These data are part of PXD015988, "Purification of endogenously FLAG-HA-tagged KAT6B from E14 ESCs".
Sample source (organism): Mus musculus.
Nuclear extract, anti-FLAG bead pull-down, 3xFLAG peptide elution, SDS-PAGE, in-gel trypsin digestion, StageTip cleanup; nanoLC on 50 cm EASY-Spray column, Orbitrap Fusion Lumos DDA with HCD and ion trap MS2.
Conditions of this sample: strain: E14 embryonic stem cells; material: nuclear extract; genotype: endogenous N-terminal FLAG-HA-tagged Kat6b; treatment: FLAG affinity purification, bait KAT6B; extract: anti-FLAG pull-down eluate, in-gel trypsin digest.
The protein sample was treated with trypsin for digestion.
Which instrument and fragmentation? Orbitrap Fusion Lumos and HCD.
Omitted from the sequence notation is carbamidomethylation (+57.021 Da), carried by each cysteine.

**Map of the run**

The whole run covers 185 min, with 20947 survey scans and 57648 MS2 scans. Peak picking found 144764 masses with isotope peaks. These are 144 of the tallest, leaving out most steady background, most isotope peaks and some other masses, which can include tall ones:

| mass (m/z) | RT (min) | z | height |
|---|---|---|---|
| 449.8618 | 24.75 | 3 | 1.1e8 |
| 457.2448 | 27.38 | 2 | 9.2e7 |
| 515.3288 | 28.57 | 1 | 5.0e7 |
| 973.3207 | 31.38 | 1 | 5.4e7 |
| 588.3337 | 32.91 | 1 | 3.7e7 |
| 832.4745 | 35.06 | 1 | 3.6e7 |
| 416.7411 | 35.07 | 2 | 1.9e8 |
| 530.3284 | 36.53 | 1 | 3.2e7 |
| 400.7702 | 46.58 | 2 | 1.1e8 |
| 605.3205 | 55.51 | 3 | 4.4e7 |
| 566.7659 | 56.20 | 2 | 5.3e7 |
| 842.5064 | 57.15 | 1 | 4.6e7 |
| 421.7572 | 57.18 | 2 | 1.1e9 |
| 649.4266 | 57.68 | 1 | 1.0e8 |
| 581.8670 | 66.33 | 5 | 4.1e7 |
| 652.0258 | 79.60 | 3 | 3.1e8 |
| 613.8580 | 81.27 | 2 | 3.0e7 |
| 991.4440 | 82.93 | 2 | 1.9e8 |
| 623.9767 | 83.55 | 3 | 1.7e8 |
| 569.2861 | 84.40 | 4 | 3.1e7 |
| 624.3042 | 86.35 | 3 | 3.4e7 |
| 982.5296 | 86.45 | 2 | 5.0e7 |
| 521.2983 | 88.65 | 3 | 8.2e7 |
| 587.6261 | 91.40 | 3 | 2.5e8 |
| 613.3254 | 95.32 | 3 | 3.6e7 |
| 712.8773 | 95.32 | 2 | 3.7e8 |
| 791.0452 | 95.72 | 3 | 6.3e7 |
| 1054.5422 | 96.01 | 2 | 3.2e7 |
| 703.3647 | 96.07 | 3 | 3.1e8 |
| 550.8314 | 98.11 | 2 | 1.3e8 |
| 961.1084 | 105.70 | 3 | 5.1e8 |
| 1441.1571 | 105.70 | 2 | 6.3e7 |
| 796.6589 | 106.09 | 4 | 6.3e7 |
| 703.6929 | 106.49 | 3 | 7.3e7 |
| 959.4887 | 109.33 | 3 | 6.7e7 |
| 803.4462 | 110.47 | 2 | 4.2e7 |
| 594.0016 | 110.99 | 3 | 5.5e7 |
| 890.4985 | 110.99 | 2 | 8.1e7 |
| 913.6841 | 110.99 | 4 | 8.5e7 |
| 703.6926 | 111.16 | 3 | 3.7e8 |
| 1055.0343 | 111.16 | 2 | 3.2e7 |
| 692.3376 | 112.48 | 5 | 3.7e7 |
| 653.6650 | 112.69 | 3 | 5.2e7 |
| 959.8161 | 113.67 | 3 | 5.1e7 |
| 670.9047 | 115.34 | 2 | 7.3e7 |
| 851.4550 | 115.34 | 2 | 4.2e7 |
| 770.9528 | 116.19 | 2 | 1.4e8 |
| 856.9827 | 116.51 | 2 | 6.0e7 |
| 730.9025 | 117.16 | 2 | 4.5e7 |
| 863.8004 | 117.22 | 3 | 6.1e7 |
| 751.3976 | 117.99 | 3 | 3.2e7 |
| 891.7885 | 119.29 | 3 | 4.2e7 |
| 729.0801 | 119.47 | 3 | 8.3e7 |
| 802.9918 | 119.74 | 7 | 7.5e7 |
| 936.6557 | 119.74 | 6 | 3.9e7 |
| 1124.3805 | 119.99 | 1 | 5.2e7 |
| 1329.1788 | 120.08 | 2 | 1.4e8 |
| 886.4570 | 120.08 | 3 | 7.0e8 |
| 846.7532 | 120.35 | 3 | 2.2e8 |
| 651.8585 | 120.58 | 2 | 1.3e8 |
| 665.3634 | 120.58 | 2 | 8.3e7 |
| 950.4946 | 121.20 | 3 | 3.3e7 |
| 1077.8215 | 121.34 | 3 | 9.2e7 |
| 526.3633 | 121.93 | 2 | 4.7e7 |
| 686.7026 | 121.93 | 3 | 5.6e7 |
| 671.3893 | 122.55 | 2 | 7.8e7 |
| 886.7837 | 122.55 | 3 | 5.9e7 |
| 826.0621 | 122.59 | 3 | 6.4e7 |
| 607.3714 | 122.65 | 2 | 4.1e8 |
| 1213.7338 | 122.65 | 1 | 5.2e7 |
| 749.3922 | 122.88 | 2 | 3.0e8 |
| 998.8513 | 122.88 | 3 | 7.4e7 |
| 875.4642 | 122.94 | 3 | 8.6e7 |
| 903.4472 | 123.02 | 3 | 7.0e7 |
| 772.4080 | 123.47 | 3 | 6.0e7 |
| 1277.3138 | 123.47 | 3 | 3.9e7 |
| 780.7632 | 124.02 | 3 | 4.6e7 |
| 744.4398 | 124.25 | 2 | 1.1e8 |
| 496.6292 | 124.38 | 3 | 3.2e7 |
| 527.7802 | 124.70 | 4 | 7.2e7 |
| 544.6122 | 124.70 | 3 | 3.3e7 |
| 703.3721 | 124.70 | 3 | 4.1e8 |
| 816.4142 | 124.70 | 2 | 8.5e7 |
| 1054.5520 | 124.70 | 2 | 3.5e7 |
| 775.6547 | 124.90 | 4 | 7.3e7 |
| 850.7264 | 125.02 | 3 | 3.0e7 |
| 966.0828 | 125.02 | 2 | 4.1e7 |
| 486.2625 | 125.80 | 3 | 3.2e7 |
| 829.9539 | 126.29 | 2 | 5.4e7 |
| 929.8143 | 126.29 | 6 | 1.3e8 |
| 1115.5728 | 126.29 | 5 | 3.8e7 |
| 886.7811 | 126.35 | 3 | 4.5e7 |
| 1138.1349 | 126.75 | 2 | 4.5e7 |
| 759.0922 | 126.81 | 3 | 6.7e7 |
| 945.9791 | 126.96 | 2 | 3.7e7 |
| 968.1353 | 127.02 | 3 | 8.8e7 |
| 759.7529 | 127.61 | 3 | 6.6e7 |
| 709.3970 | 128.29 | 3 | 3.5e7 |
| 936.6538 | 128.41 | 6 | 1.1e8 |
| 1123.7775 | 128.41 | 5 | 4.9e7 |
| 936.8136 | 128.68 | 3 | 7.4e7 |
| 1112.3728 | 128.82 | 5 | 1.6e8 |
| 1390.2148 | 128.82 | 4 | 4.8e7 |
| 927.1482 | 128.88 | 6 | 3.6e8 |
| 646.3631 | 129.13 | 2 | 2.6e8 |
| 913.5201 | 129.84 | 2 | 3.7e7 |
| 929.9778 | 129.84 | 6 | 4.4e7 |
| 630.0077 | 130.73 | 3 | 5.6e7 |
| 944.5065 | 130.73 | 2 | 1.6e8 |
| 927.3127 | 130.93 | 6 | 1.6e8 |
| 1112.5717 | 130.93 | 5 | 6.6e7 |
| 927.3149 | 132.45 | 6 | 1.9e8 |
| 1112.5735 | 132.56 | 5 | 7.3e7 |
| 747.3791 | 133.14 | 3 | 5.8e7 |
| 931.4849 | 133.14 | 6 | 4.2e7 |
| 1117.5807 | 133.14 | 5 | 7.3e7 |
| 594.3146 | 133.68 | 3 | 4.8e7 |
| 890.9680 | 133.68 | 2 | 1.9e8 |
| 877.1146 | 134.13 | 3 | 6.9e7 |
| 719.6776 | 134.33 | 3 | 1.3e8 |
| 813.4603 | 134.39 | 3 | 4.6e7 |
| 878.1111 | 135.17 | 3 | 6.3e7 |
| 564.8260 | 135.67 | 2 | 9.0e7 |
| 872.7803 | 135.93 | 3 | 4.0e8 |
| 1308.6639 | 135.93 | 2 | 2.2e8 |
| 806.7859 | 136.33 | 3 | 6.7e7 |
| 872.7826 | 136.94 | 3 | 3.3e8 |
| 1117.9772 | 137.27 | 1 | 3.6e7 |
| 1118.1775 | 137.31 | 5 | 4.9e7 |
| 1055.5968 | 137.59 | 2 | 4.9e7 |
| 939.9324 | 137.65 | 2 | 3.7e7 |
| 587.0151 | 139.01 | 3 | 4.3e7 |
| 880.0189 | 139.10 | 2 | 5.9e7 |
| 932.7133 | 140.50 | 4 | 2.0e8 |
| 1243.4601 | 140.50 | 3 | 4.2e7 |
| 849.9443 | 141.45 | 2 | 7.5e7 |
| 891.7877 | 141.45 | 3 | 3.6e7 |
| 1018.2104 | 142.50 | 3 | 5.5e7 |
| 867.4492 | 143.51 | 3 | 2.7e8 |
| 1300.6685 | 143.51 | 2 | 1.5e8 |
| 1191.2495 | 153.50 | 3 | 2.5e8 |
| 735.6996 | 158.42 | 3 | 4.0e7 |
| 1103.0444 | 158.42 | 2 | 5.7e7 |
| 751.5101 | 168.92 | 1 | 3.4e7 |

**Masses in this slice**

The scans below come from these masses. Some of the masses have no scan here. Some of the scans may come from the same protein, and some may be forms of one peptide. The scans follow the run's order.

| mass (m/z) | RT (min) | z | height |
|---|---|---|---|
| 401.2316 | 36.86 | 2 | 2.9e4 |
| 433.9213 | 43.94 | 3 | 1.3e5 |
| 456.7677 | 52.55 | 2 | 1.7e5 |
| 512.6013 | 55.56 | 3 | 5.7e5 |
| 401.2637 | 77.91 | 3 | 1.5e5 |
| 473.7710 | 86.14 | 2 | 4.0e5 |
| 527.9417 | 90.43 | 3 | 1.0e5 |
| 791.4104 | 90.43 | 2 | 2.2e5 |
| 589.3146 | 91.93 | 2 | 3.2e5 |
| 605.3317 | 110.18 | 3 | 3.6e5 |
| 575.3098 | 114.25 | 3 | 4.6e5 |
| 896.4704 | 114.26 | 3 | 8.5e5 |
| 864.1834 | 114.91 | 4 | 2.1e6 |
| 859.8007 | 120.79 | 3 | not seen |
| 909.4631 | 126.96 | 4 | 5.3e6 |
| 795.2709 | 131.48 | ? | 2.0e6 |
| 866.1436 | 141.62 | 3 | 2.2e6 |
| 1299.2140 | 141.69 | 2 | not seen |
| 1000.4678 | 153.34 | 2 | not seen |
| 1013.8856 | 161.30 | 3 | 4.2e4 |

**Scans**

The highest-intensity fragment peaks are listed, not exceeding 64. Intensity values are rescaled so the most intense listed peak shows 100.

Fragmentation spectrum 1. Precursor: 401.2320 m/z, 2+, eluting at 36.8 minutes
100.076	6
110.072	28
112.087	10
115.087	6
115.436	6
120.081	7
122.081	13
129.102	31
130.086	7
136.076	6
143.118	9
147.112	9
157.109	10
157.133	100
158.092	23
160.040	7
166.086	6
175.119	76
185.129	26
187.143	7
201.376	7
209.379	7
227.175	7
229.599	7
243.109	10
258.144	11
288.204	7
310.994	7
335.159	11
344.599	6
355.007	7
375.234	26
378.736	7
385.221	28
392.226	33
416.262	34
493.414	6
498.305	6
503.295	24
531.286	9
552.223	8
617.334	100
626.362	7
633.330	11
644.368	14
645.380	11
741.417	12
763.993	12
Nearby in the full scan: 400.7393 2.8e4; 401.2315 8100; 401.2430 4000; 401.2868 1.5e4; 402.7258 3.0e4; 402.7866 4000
Peak identities: {"157.133": "a_2", "617.334": "y_5", "175.119": "y_1", "392.226": "precursor-18^2", "375.234": "y_3", "185.129": "b_2", "503.295": "y_4", "158.092": "y_1-17", "157.109": "y_1-18", "112.087": "imm R-17", "243.109": "int. NQ", "288.204": "y_2"}
Candidates, best first:
1) ALNQSLR	very strong, 98%
Source protein: Integrator complex subunit 1 (Ints1, Q6P4S8)

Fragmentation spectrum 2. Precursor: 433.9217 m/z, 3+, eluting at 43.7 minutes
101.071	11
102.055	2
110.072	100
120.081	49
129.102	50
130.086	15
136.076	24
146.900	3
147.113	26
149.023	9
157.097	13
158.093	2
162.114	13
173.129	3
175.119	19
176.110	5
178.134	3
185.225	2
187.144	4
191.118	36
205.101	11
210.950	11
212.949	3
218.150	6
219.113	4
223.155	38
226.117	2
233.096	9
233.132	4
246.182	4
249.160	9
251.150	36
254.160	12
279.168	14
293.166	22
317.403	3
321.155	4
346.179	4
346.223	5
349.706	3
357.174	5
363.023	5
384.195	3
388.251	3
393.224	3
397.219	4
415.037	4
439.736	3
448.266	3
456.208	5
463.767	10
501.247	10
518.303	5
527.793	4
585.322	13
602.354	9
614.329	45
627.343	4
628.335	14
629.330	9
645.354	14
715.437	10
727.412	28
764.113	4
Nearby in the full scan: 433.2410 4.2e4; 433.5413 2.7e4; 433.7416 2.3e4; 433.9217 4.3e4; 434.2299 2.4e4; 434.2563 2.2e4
Peak identities: {"110.072": "imm H", "129.102": "y_1-18", "147.113": "y_1", "293.166": "b_5^2", "130.086": "y_1-17", "585.322": "b_5", "254.160": "b_2", "101.071": "imm Q", "715.437": "y_6", "463.767": "b_8^2", "602.354": "y_5", "357.174": "int. LDQ", "176.110": "b_3^2", "527.793": "b_9^2", "246.182": "y_2", "448.266": "b_4", "349.706": "b_6^2"}
Candidates, best first:
1) RPPPHILDQVK	very strong, 99%
Source protein: Integrator complex subunit 1 (Ints1, Q6P4S8)

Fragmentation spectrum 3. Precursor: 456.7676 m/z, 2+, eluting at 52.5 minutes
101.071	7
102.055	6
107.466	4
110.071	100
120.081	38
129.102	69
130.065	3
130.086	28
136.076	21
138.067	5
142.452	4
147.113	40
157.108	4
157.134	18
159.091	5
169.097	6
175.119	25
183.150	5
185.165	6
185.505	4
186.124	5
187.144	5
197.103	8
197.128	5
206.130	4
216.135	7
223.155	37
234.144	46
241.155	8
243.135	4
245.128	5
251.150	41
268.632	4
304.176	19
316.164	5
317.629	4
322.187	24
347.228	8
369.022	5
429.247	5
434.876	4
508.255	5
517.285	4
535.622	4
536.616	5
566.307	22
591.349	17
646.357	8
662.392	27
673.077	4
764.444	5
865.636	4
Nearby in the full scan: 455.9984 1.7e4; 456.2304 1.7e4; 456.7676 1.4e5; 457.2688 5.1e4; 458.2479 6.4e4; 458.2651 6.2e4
Peak identities: {"110.071": "imm H", "129.102": "y_1-18", "234.144": "y_2", "251.150": "b_2", "147.113": "y_1", "120.081": "imm F", "223.155": "a_2", "130.086": "y_1-17", "662.392": "y_6", "322.187": "b_3", "566.307": "b_5", "304.176": "b_3-18", "591.349": "y_5", "347.228": "y_3", "216.135": "y_2-18", "169.097": "int. AP", "429.247": "int. LAPF", "245.128": "int. PF", "316.164": "int. APF"}
Candidates, best first:
1) HLAPFISK	very strong, 99%
Source protein: Integrator complex subunit 1 (Ints1, Q6P4S8)

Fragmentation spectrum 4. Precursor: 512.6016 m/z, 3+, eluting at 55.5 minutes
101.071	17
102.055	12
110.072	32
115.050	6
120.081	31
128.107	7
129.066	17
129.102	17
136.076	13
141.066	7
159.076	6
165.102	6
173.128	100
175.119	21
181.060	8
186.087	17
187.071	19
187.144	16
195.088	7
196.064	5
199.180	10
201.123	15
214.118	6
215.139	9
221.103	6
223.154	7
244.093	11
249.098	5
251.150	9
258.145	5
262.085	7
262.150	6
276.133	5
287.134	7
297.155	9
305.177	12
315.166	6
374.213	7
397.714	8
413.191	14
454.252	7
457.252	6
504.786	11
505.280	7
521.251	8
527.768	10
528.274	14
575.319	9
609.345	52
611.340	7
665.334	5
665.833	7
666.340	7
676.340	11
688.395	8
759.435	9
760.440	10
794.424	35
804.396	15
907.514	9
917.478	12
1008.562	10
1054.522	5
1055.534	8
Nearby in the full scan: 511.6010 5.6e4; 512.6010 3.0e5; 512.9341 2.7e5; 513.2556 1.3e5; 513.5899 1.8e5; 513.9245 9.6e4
Peak identities: {"609.345": "y_5", "794.424": "y_7", "110.072": "imm H", "175.119": "y_1", "186.087": "b_3", "101.071": "a_2", "129.066": "b_2", "305.177": "y_5^2", "102.055": "imm E", "244.093": "int. GGE", "504.786": "y_9^2", "1008.562": "y_9", "907.514": "y_8", "397.714": "y_7^2", "611.340": "y_12^2", "262.150": "y_2", "315.166": "int. GGVT", "214.118": "int. GGV", "258.145": "int. GVT"}
Candidates, best first:
1) AGGEGGVTLGQPHLSR	very strong, 99%
Source protein: Eukaryotic translation initiation factor 2 subunit 3, X-linked (Eif2s3x, Q9Z0N1)

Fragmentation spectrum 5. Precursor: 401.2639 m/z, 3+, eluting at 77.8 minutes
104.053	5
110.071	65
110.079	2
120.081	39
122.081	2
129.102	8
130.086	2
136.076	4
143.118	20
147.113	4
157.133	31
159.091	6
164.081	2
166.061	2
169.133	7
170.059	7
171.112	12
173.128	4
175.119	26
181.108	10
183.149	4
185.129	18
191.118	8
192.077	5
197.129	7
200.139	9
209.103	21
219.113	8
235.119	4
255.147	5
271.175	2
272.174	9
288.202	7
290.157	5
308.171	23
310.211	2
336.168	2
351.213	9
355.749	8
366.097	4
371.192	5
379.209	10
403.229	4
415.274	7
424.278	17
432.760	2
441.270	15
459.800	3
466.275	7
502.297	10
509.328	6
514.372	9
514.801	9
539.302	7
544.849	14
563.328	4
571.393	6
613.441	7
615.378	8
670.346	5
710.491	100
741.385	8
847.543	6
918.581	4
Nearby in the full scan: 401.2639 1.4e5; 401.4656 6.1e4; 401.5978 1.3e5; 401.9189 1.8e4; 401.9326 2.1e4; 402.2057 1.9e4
Peak identities: {"710.491": "y_6", "110.071": "imm H", "157.133": "a_2", "175.119": "y_1", "308.171": "int. VAH", "209.103": "int. AH", "143.118": "int. AV-28", "185.129": "b_2", "424.278": "y_7^2", "544.849": "y_10^2", "171.112": "int. AV", "181.108": "int. AH-28", "379.209": "int. AVAH", "514.372": "y_4", "355.749": "y_6^2", "288.202": "y_2", "197.129": "int. PV", "613.441": "y_5", "169.133": "int. PV-28", "509.328": "y_9^2", "847.543": "y_7", "918.581": "y_8", "235.119": "int. HP", "459.800": "y_8^2", "310.211": "int. PVL", "271.175": "y_2-17"}
Candidates, best first:
1) LAVAHPVLLLR	very strong, 99%
Source protein: Integrator complex subunit 1 (Ints1, Q6P4S8)

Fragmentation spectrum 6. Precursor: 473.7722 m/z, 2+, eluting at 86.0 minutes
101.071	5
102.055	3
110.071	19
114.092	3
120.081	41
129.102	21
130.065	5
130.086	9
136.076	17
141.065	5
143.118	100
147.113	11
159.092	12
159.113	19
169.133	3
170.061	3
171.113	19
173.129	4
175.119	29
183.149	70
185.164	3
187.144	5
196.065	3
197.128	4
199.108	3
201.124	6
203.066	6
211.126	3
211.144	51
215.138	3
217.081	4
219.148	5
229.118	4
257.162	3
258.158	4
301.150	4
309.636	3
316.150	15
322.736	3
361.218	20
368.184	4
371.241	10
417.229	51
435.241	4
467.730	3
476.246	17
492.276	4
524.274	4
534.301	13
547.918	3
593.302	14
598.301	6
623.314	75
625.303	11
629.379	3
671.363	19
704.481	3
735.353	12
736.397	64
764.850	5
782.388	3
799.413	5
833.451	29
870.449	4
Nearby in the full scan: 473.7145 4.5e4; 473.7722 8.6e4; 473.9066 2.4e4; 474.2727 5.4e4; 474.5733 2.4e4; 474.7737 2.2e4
Peak identities: {"623.314": "y_5", "183.149": "a_2", "736.397": "y_6", "417.229": "y_7^2", "211.144": "b_2", "120.081": "imm F", "833.451": "y_7", "175.119": "y_1", "361.218": "y_3", "476.246": "y_4", "203.066": "int. DS", "257.162": "y_2-17"}
Candidates, best first:
1) LPLFDSVR	very strong, 99%
Source protein: Integrator complex subunit 1 (Ints1, Q6P4S8)

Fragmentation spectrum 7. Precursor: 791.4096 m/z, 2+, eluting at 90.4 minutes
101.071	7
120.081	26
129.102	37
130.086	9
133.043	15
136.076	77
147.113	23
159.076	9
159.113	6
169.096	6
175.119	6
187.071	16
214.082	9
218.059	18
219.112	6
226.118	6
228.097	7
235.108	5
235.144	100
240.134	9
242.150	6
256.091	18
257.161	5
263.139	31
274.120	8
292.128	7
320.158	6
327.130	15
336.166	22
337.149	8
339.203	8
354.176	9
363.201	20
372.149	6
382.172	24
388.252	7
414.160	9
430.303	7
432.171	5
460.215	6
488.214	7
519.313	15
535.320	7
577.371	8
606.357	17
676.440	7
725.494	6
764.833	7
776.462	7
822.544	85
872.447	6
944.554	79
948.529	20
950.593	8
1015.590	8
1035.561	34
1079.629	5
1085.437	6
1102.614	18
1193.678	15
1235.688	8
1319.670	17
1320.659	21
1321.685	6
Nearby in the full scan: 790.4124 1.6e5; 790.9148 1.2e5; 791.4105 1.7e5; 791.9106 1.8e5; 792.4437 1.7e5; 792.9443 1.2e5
Peak identities: {"235.144": "a_2", "944.554": "y_9", "136.076": "imm Y", "129.102": "y_1-18", "263.139": "b_2", "120.081": "imm F", "147.113": "y_1", "1102.614": "y_11", "218.059": "int. GC", "1319.670": "y_13", "606.357": "y_5", "133.043": "imm C(cam)", "159.076": "int. SA", "240.134": "int. APA", "130.086": "y_1-17", "1015.590": "y_10", "339.203": "int. PAAV", "535.320": "y_4", "388.252": "y_3", "776.462": "y_7", "101.071": "imm Q", "219.112": "int. AF", "242.150": "int. LQ", "320.158": "b_3", "169.096": "int. AP", "257.161": "y_2-18"}
Candidates, best first:
1) YVGCSAPAAVAFLQK	very strong, 99%
Source protein: Integrator complex subunit 1 (Ints1, Q6P4S8)

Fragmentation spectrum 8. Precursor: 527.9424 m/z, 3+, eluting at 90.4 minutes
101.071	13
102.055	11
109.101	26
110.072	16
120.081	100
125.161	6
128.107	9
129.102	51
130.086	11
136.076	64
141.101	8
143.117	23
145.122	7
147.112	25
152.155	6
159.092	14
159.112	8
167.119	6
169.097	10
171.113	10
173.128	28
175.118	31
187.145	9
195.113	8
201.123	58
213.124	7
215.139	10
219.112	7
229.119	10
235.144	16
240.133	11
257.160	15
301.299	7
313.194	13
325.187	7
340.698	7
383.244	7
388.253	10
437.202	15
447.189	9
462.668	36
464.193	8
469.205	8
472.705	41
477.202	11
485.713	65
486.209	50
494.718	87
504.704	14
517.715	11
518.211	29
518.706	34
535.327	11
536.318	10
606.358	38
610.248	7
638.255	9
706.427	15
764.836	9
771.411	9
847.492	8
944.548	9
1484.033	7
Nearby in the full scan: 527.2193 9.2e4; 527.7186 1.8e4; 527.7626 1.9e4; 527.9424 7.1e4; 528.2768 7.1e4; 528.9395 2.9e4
Same neutral mass as scan 7, at another charge and at about the same time. Recurring here: scan 7's y_1, y_3, y_4, y_5 and y_9.
Peak identities: {"120.081": "imm F", "136.076": "imm Y", "129.102": "y_1-18", "606.358": "y_5", "147.112": "y_1", "235.144": "a_2", "257.160": "y_2-18", "101.071": "imm Q", "130.086": "y_1-17", "240.133": "int. APA", "535.327": "y_4", "388.253": "y_3", "638.255": "b_6", "944.548": "y_9", "847.492": "y_8"}
Candidates, best first:
1) YVGCSAPAAVAFLQK	strong, 90%
Source protein: Integrator complex subunit 1 (Ints1, Q6P4S8)

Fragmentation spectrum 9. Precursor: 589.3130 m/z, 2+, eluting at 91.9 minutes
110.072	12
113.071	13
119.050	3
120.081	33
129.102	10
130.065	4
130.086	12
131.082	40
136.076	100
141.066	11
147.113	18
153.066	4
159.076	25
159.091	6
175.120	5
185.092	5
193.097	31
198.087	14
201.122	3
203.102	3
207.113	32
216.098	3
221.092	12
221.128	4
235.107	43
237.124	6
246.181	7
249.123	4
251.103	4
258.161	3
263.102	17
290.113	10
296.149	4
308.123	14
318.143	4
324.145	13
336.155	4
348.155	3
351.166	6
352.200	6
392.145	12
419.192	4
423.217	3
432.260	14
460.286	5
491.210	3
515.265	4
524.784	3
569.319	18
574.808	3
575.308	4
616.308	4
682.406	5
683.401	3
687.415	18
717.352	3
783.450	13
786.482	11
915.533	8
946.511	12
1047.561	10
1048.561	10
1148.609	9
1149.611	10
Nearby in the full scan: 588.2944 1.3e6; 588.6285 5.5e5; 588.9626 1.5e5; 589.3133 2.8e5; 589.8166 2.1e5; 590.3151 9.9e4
Peak identities: {"235.107": "a_2", "120.081": "imm F", "687.415": "y_6", "263.102": "b_2", "392.145": "b_3", "786.482": "y_7", "915.533": "y_8", "460.286": "y_4", "175.120": "y_1", "491.210": "b_4"}
Candidates, best first:
1) DFEVVQTALR	very strong, 99%
Source protein: Integrator complex subunit 1 (Ints1, Q6P4S8)

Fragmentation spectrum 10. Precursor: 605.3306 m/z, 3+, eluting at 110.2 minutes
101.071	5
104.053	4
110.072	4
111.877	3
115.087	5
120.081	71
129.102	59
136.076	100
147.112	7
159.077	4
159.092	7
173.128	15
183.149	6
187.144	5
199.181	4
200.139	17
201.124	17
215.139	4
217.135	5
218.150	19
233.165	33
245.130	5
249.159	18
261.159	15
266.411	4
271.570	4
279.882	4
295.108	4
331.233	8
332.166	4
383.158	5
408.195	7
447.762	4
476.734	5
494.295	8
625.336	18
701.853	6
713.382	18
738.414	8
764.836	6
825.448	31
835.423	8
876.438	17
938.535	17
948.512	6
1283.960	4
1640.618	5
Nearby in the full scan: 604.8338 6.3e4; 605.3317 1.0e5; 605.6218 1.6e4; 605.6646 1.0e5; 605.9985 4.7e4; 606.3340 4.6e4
Peak identities: {"136.076": "imm Y", "129.102": "y_1-18", "825.448": "y_7", "218.150": "y_2", "713.382": "b_7", "625.336": "y_5", "201.124": "y_2-17", "876.438": "b_8", "200.139": "b_2", "938.535": "y_8", "331.233": "y_3", "494.295": "y_4", "738.414": "y_6", "147.112": "y_1", "408.195": "int. LMY", "245.130": "int. LM", "187.144": "int. TL-28", "217.135": "int. LM-28", "215.139": "int. TL", "332.166": "int. SLM", "295.108": "int. MY", "104.053": "imm M"}
Candidates, best first:
1) AKPDSTLYLSLMYLAK	very strong, 99%
Source protein: Integrator complex subunit 1 (Ints1, Q6P4S8)

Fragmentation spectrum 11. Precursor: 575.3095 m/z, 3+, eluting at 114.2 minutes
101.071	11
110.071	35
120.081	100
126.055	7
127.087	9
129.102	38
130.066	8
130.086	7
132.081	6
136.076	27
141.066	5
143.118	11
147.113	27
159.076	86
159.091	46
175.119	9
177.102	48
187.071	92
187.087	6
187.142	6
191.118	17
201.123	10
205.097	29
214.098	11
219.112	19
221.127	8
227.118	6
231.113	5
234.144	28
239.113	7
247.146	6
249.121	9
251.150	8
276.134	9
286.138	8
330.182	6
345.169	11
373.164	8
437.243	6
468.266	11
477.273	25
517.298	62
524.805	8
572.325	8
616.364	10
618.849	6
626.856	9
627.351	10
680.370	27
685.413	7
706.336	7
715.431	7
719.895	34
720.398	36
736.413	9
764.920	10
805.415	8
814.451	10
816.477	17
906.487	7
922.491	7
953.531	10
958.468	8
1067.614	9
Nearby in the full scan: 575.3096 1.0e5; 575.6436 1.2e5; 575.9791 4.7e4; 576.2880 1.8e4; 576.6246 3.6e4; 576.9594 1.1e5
Peak identities: {"187.071": "b_2", "159.076": "a_2", "517.298": "y_5", "159.091": "imm W", "129.102": "y_1-18", "720.398": "y_12^2+i", "110.071": "imm H", "719.895": "y_12^2", "234.144": "y_2", "147.113": "y_1", "477.273": "y_9^2", "816.477": "y_8", "468.266": "y_9-18^2", "345.169": "int. WW-28", "201.123": "int. TV", "953.531": "y_9", "616.364": "y_6", "626.856": "y_11^2", "373.164": "int. WW", "286.138": "b_3", "251.150": "int. LH", "524.805": "y_10-18^2", "715.431": "y_7", "239.113": "int. HT", "130.086": "y_1-17"}
Candidates, best first:
1) DAVWWLHTVVPSVSK	very strong, 99%
Source protein: Integrator complex subunit 1 (Ints1, Q6P4S8)

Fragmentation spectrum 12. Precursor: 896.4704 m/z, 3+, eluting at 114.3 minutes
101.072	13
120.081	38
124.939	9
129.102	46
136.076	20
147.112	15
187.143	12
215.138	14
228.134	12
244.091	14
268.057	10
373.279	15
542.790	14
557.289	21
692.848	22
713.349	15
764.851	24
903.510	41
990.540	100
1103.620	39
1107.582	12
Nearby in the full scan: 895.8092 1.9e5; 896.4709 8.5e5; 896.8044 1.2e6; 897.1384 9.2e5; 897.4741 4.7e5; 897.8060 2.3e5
Peak identities: {"990.540": "y_9", "129.102": "y_1-18", "903.510": "y_8", "1103.620": "y_10", "692.848": "b_12^2", "557.289": "b_5", "147.112": "y_1", "373.279": "y_3", "244.091": "int. NE", "215.138": "b_2", "187.143": "y_3^2", "228.134": "int. NL"}
Candidates, best first:
1) LTNEVIDKENLDAEISSLNSEILK	strong, 90%
Source protein: HAUS augmin-like complex subunit 3 (Haus3, Q8QZX2)

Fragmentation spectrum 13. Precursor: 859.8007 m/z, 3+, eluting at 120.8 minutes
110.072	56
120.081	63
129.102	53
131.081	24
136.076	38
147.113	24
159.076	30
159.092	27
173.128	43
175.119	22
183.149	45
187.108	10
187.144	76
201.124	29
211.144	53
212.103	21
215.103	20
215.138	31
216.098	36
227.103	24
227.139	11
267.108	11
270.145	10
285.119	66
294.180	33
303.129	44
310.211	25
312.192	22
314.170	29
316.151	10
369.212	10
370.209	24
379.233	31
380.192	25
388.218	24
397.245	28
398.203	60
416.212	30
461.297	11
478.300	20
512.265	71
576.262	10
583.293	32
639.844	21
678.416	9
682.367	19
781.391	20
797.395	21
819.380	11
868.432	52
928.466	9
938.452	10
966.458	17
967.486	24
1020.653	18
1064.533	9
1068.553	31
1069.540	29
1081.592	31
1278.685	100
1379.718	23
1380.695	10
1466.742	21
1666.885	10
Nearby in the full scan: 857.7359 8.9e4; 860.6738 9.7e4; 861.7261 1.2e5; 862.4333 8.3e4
Peak identities: {"1278.685": "y_12", "187.144": "int. LT-28", "512.265": "y_4", "285.119": "b_4-18", "398.203": "b_5-18", "110.072": "imm H", "129.102": "y_1-18", "211.144": "int. LP", "868.432": "y_8", "183.149": "int. LP-28", "303.129": "b_4", "173.128": "int. SL-28", "216.098": "b_3", "294.180": "int. TPL-18", "583.293": "y_5", "1081.592": "y_21^2", "215.138": "int. LT", "1068.553": "y_10", "159.076": "b_2", "416.212": "b_5", "201.124": "int. SL", "397.245": "int. PLVS", "310.211": "int. PLV", "388.218": "a_5", "147.113": "y_1", "967.486": "y_9", "131.081": "a_2", "1379.718": "y_13", "312.192": "int. TPL", "1466.742": "y_14", "639.844": "y_12^2", "797.395": "y_7", "215.103": "int. DV", "682.367": "y_6", "1666.885": "y_16", "187.108": "int. VS"}
Candidates, best first:
1) SAGSLPLVSVSLSTPLTVADVAPHMK	very strong, 99%
Source protein: Integrator complex subunit 1 (Ints1, Q6P4S8)

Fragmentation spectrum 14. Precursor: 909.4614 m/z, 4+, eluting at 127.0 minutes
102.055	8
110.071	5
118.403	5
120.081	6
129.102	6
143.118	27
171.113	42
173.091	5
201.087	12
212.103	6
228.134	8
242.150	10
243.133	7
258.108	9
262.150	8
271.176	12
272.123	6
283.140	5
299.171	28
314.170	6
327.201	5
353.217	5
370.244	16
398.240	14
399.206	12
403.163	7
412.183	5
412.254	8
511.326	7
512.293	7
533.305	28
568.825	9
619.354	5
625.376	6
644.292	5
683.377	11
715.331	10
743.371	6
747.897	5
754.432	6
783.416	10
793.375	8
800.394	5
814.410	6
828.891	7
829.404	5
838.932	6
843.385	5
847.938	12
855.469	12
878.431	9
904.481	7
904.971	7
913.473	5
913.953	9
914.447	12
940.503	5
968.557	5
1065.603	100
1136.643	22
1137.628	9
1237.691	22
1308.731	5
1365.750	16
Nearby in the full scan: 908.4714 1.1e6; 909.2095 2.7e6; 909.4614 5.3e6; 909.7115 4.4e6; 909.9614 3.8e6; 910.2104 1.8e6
Peak identities: {"1065.603": "y_9", "171.113": "b_2", "533.305": "y_9^2", "299.171": "b_4", "143.118": "a_2", "1237.691": "y_11", "1136.643": "y_10", "1365.750": "y_13", "370.244": "a_5", "398.240": "b_5", "914.447": "b_18^2+i", "855.469": "y_7", "847.938": "y_16^2", "399.206": "y_3", "271.176": "a_4", "201.087": "int. EA", "683.377": "y_13^2", "783.416": "y_15^2", "242.150": "b_3", "568.825": "y_10^2", "913.953": "b_18^2", "258.108": "int. AEG", "878.431": "b_17^2", "102.055": "imm E", "262.150": "y_2", "228.134": "int. AGV", "403.163": "int. LCE", "511.326": "b_6", "904.481": "y_17^2", "243.133": "int. EL", "512.293": "y_4", "272.123": "int. EAA", "625.376": "y_5", "314.170": "int. ELA", "838.932": "y_16-18^2", "968.557": "y_8", "747.897": "y_14^2", "619.354": "y_11^2", "1308.731": "y_12", "173.091": "int. AT", "800.394": "b_8", "110.071": "imm H", "913.473": "b_9"}
Candidates, best first:
1) VAAGVLCELAQDKEAAEAIEAEGATAPLTELLHSR at M+1	moderate, 65%
2) VAAGVLCELAQ[Deamidated]DKEAAEAIEAEGATAPLTELLHSR	very weak, 20%
3) none of these	very weak, 15%
The extra dalton could be deamidation or an isotope peak.
Source protein: Catenin beta-1 (Ctnnb1, Q02248)

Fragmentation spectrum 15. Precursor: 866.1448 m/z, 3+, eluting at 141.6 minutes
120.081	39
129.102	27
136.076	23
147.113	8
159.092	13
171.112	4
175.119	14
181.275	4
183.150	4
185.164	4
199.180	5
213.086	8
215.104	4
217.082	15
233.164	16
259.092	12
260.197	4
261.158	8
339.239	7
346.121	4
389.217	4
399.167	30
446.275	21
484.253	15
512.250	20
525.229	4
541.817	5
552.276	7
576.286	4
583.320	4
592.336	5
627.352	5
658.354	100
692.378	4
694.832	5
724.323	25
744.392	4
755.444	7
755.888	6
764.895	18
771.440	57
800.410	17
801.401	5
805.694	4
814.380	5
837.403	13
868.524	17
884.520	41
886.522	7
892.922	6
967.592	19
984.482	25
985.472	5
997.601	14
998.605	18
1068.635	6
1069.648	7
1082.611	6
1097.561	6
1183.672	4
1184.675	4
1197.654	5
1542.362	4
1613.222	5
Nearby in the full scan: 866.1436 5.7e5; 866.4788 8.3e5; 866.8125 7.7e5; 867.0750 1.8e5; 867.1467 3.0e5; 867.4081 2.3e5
Peak identities: {"658.354": "y_5", "771.440": "y_6", "884.520": "y_7", "120.081": "imm F", "399.167": "int. PDW", "129.102": "y_1-18", "446.275": "y_3", "512.250": "int. LPDW", "967.592": "b_9", "998.605": "y_8+i", "764.895": "b_14^2", "800.410": "b_15^2", "868.524": "b_8", "233.164": "int. FL-28", "217.082": "int. DT", "997.601": "y_8", "159.092": "imm W", "259.092": "int. EE", "147.113": "y_1", "261.158": "int. FL", "213.086": "int. PD", "339.239": "b_3", "755.444": "b_7", "1068.635": "y_9", "1082.611": "b_10", "755.888": "b_14-18^2", "592.336": "b_11^2", "627.352": "b_12-17^2", "541.817": "b_10^2", "1184.675": "b_11+i", "1183.672": "b_11", "260.197": "y_2", "346.121": "int. SEE", "215.104": "int. VD"}
Candidates, best first:
1) KPLPTAFLVDTSEEALLLPDWLK	very strong, 99%
Source protein: Integrator complex subunit 1 (Ints1, Q6P4S8)

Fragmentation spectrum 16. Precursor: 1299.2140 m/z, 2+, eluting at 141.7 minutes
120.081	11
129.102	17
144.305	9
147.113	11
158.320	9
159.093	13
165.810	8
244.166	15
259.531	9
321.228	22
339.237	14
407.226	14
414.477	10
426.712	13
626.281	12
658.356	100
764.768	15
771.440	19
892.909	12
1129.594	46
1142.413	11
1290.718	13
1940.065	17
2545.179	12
Peak identities: {"658.356": "y_5", "1129.594": "y_20^2", "321.228": "b_3-18", "771.440": "y_6", "129.102": "y_1-18", "339.237": "b_3", "159.093": "imm W", "120.081": "imm F", "147.113": "y_1"}
Candidates, best first:
1) KPLPTAFLVDTSEEALLLPDWLK at M+1	weak, 60%
2) none of these	weak, 40%
Source protein: Integrator complex subunit 1 (Ints1, Q6P4S8), if the peptide is right

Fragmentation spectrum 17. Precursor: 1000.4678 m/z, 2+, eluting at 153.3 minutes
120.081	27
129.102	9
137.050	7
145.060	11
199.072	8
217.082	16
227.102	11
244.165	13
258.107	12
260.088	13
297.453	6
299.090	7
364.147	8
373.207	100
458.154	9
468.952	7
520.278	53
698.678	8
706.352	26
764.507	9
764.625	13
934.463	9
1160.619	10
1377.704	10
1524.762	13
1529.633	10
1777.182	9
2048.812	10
Peak identities: {"373.207": "y_3", "520.278": "y_4", "120.081": "imm F", "706.352": "y_5", "217.082": "int. SE", "260.088": "b_3", "145.060": "b_2", "227.102": "int. PE", "1160.619": "y_9", "458.154": "b_5-18", "129.102": "y_1-18", "934.463": "y_7", "199.072": "int. SE-18", "364.147": "int. SEF"}
Candidates, best first:
1) SGDSEFSELLDIWFPEK at M+1	strong, 90%
Source protein: Integrator complex subunit 1 (Ints1, Q6P4S8)

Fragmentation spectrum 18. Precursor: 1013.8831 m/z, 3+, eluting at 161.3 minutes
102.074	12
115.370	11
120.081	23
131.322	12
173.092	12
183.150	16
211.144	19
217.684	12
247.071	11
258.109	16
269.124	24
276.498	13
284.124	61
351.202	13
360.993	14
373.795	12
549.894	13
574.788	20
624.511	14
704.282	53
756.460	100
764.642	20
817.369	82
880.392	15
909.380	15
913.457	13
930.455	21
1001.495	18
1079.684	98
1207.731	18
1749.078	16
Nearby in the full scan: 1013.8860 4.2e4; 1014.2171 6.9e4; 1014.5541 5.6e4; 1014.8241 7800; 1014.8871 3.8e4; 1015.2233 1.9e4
Peak identities: {"756.460": "y_7", "1079.684": "y_10", "817.369": "b_6", "284.124": "b_2", "704.282": "b_5", "120.081": "imm F", "930.455": "b_7", "211.144": "int. PI", "1001.495": "b_8", "1207.731": "y_12", "258.109": "int. EQ", "183.150": "int. PI-28"}
Candidates, best first:
1) [Delta:H(2)C(2)]-EQYEQILAFVQGTVAEGAPIIPISAQLK	weak, 40%
2) none of these	weak, 60%
Source protein: Eukaryotic translation initiation factor 2 subunit 3, X-linked (Eif2s3x, Q9Z0N1) (or a close relative), if the peptide is right

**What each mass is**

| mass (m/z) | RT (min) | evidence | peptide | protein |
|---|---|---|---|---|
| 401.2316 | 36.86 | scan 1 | ALNQSLR | Ints1 |
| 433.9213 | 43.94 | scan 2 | RPPPHILDQVK | Ints1 |
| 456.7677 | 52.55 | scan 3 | HLAPFISK | Ints1 |
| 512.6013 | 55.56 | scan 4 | AGGEGGVTLGQPHLSR | Eif2s3x |
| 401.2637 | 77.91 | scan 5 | LAVAHPVLLLR | Ints1 |
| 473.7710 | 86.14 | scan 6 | LPLFDSVR | Ints1 |
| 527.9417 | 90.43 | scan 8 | YVGCSAPAAVAFLQK | Ints1 |
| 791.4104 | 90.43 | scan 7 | YVGCSAPAAVAFLQK | Ints1 |
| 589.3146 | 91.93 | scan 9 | DFEVVQTALR | Ints1 |
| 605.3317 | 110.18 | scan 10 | AKPDSTLYLSLMYLAK | Ints1 |
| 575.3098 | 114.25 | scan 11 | DAVWWLHTVVPSVSK | Ints1 |
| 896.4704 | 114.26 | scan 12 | LTNEVIDKENLDAEISSLNSEILK | Haus3 |
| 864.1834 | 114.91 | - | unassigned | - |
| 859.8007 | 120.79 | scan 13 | SAGSLPLVSVSLSTPLTVADVAPHMK | Ints1 |
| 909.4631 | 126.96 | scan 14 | VAAGVLCELAQDKEAAEAIEAEGATAPLTELLHSR at M+1 (uncertain) | Ctnnb1 |
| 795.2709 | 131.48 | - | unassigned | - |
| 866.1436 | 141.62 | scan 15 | KPLPTAFLVDTSEEALLLPDWLK | Ints1 |
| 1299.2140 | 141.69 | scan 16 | KPLPTAFLVDTSEEALLLPDWLK at M+1 (uncertain) | Ints1, if the peptide is right |
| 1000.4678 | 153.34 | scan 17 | SGDSEFSELLDIWFPEK at M+1 | Ints1 |
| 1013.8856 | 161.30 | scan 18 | [Delta:H(2)C(2)]-EQYEQILAFVQGTVAEGAPIIPISAQLK (only a guess) | Eif2s3x (or a close relative), if the peptide is right |

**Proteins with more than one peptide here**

- Scans 1, 2, 3, 5, 6, 7, 8, 9, 10, 11, 13, 15 and 17: 12 peptides of Integrator complex subunit 1 (Ints1, Q6P4S8). These scans cover residues 154-169, 590-604, 846-863, 1038-1045, 1183-1222, 1874-1884, 1956-1963, 1971-1985, 2032-2057 and 2138-2147 of its 2195 residues. Scan 16 may belong here too.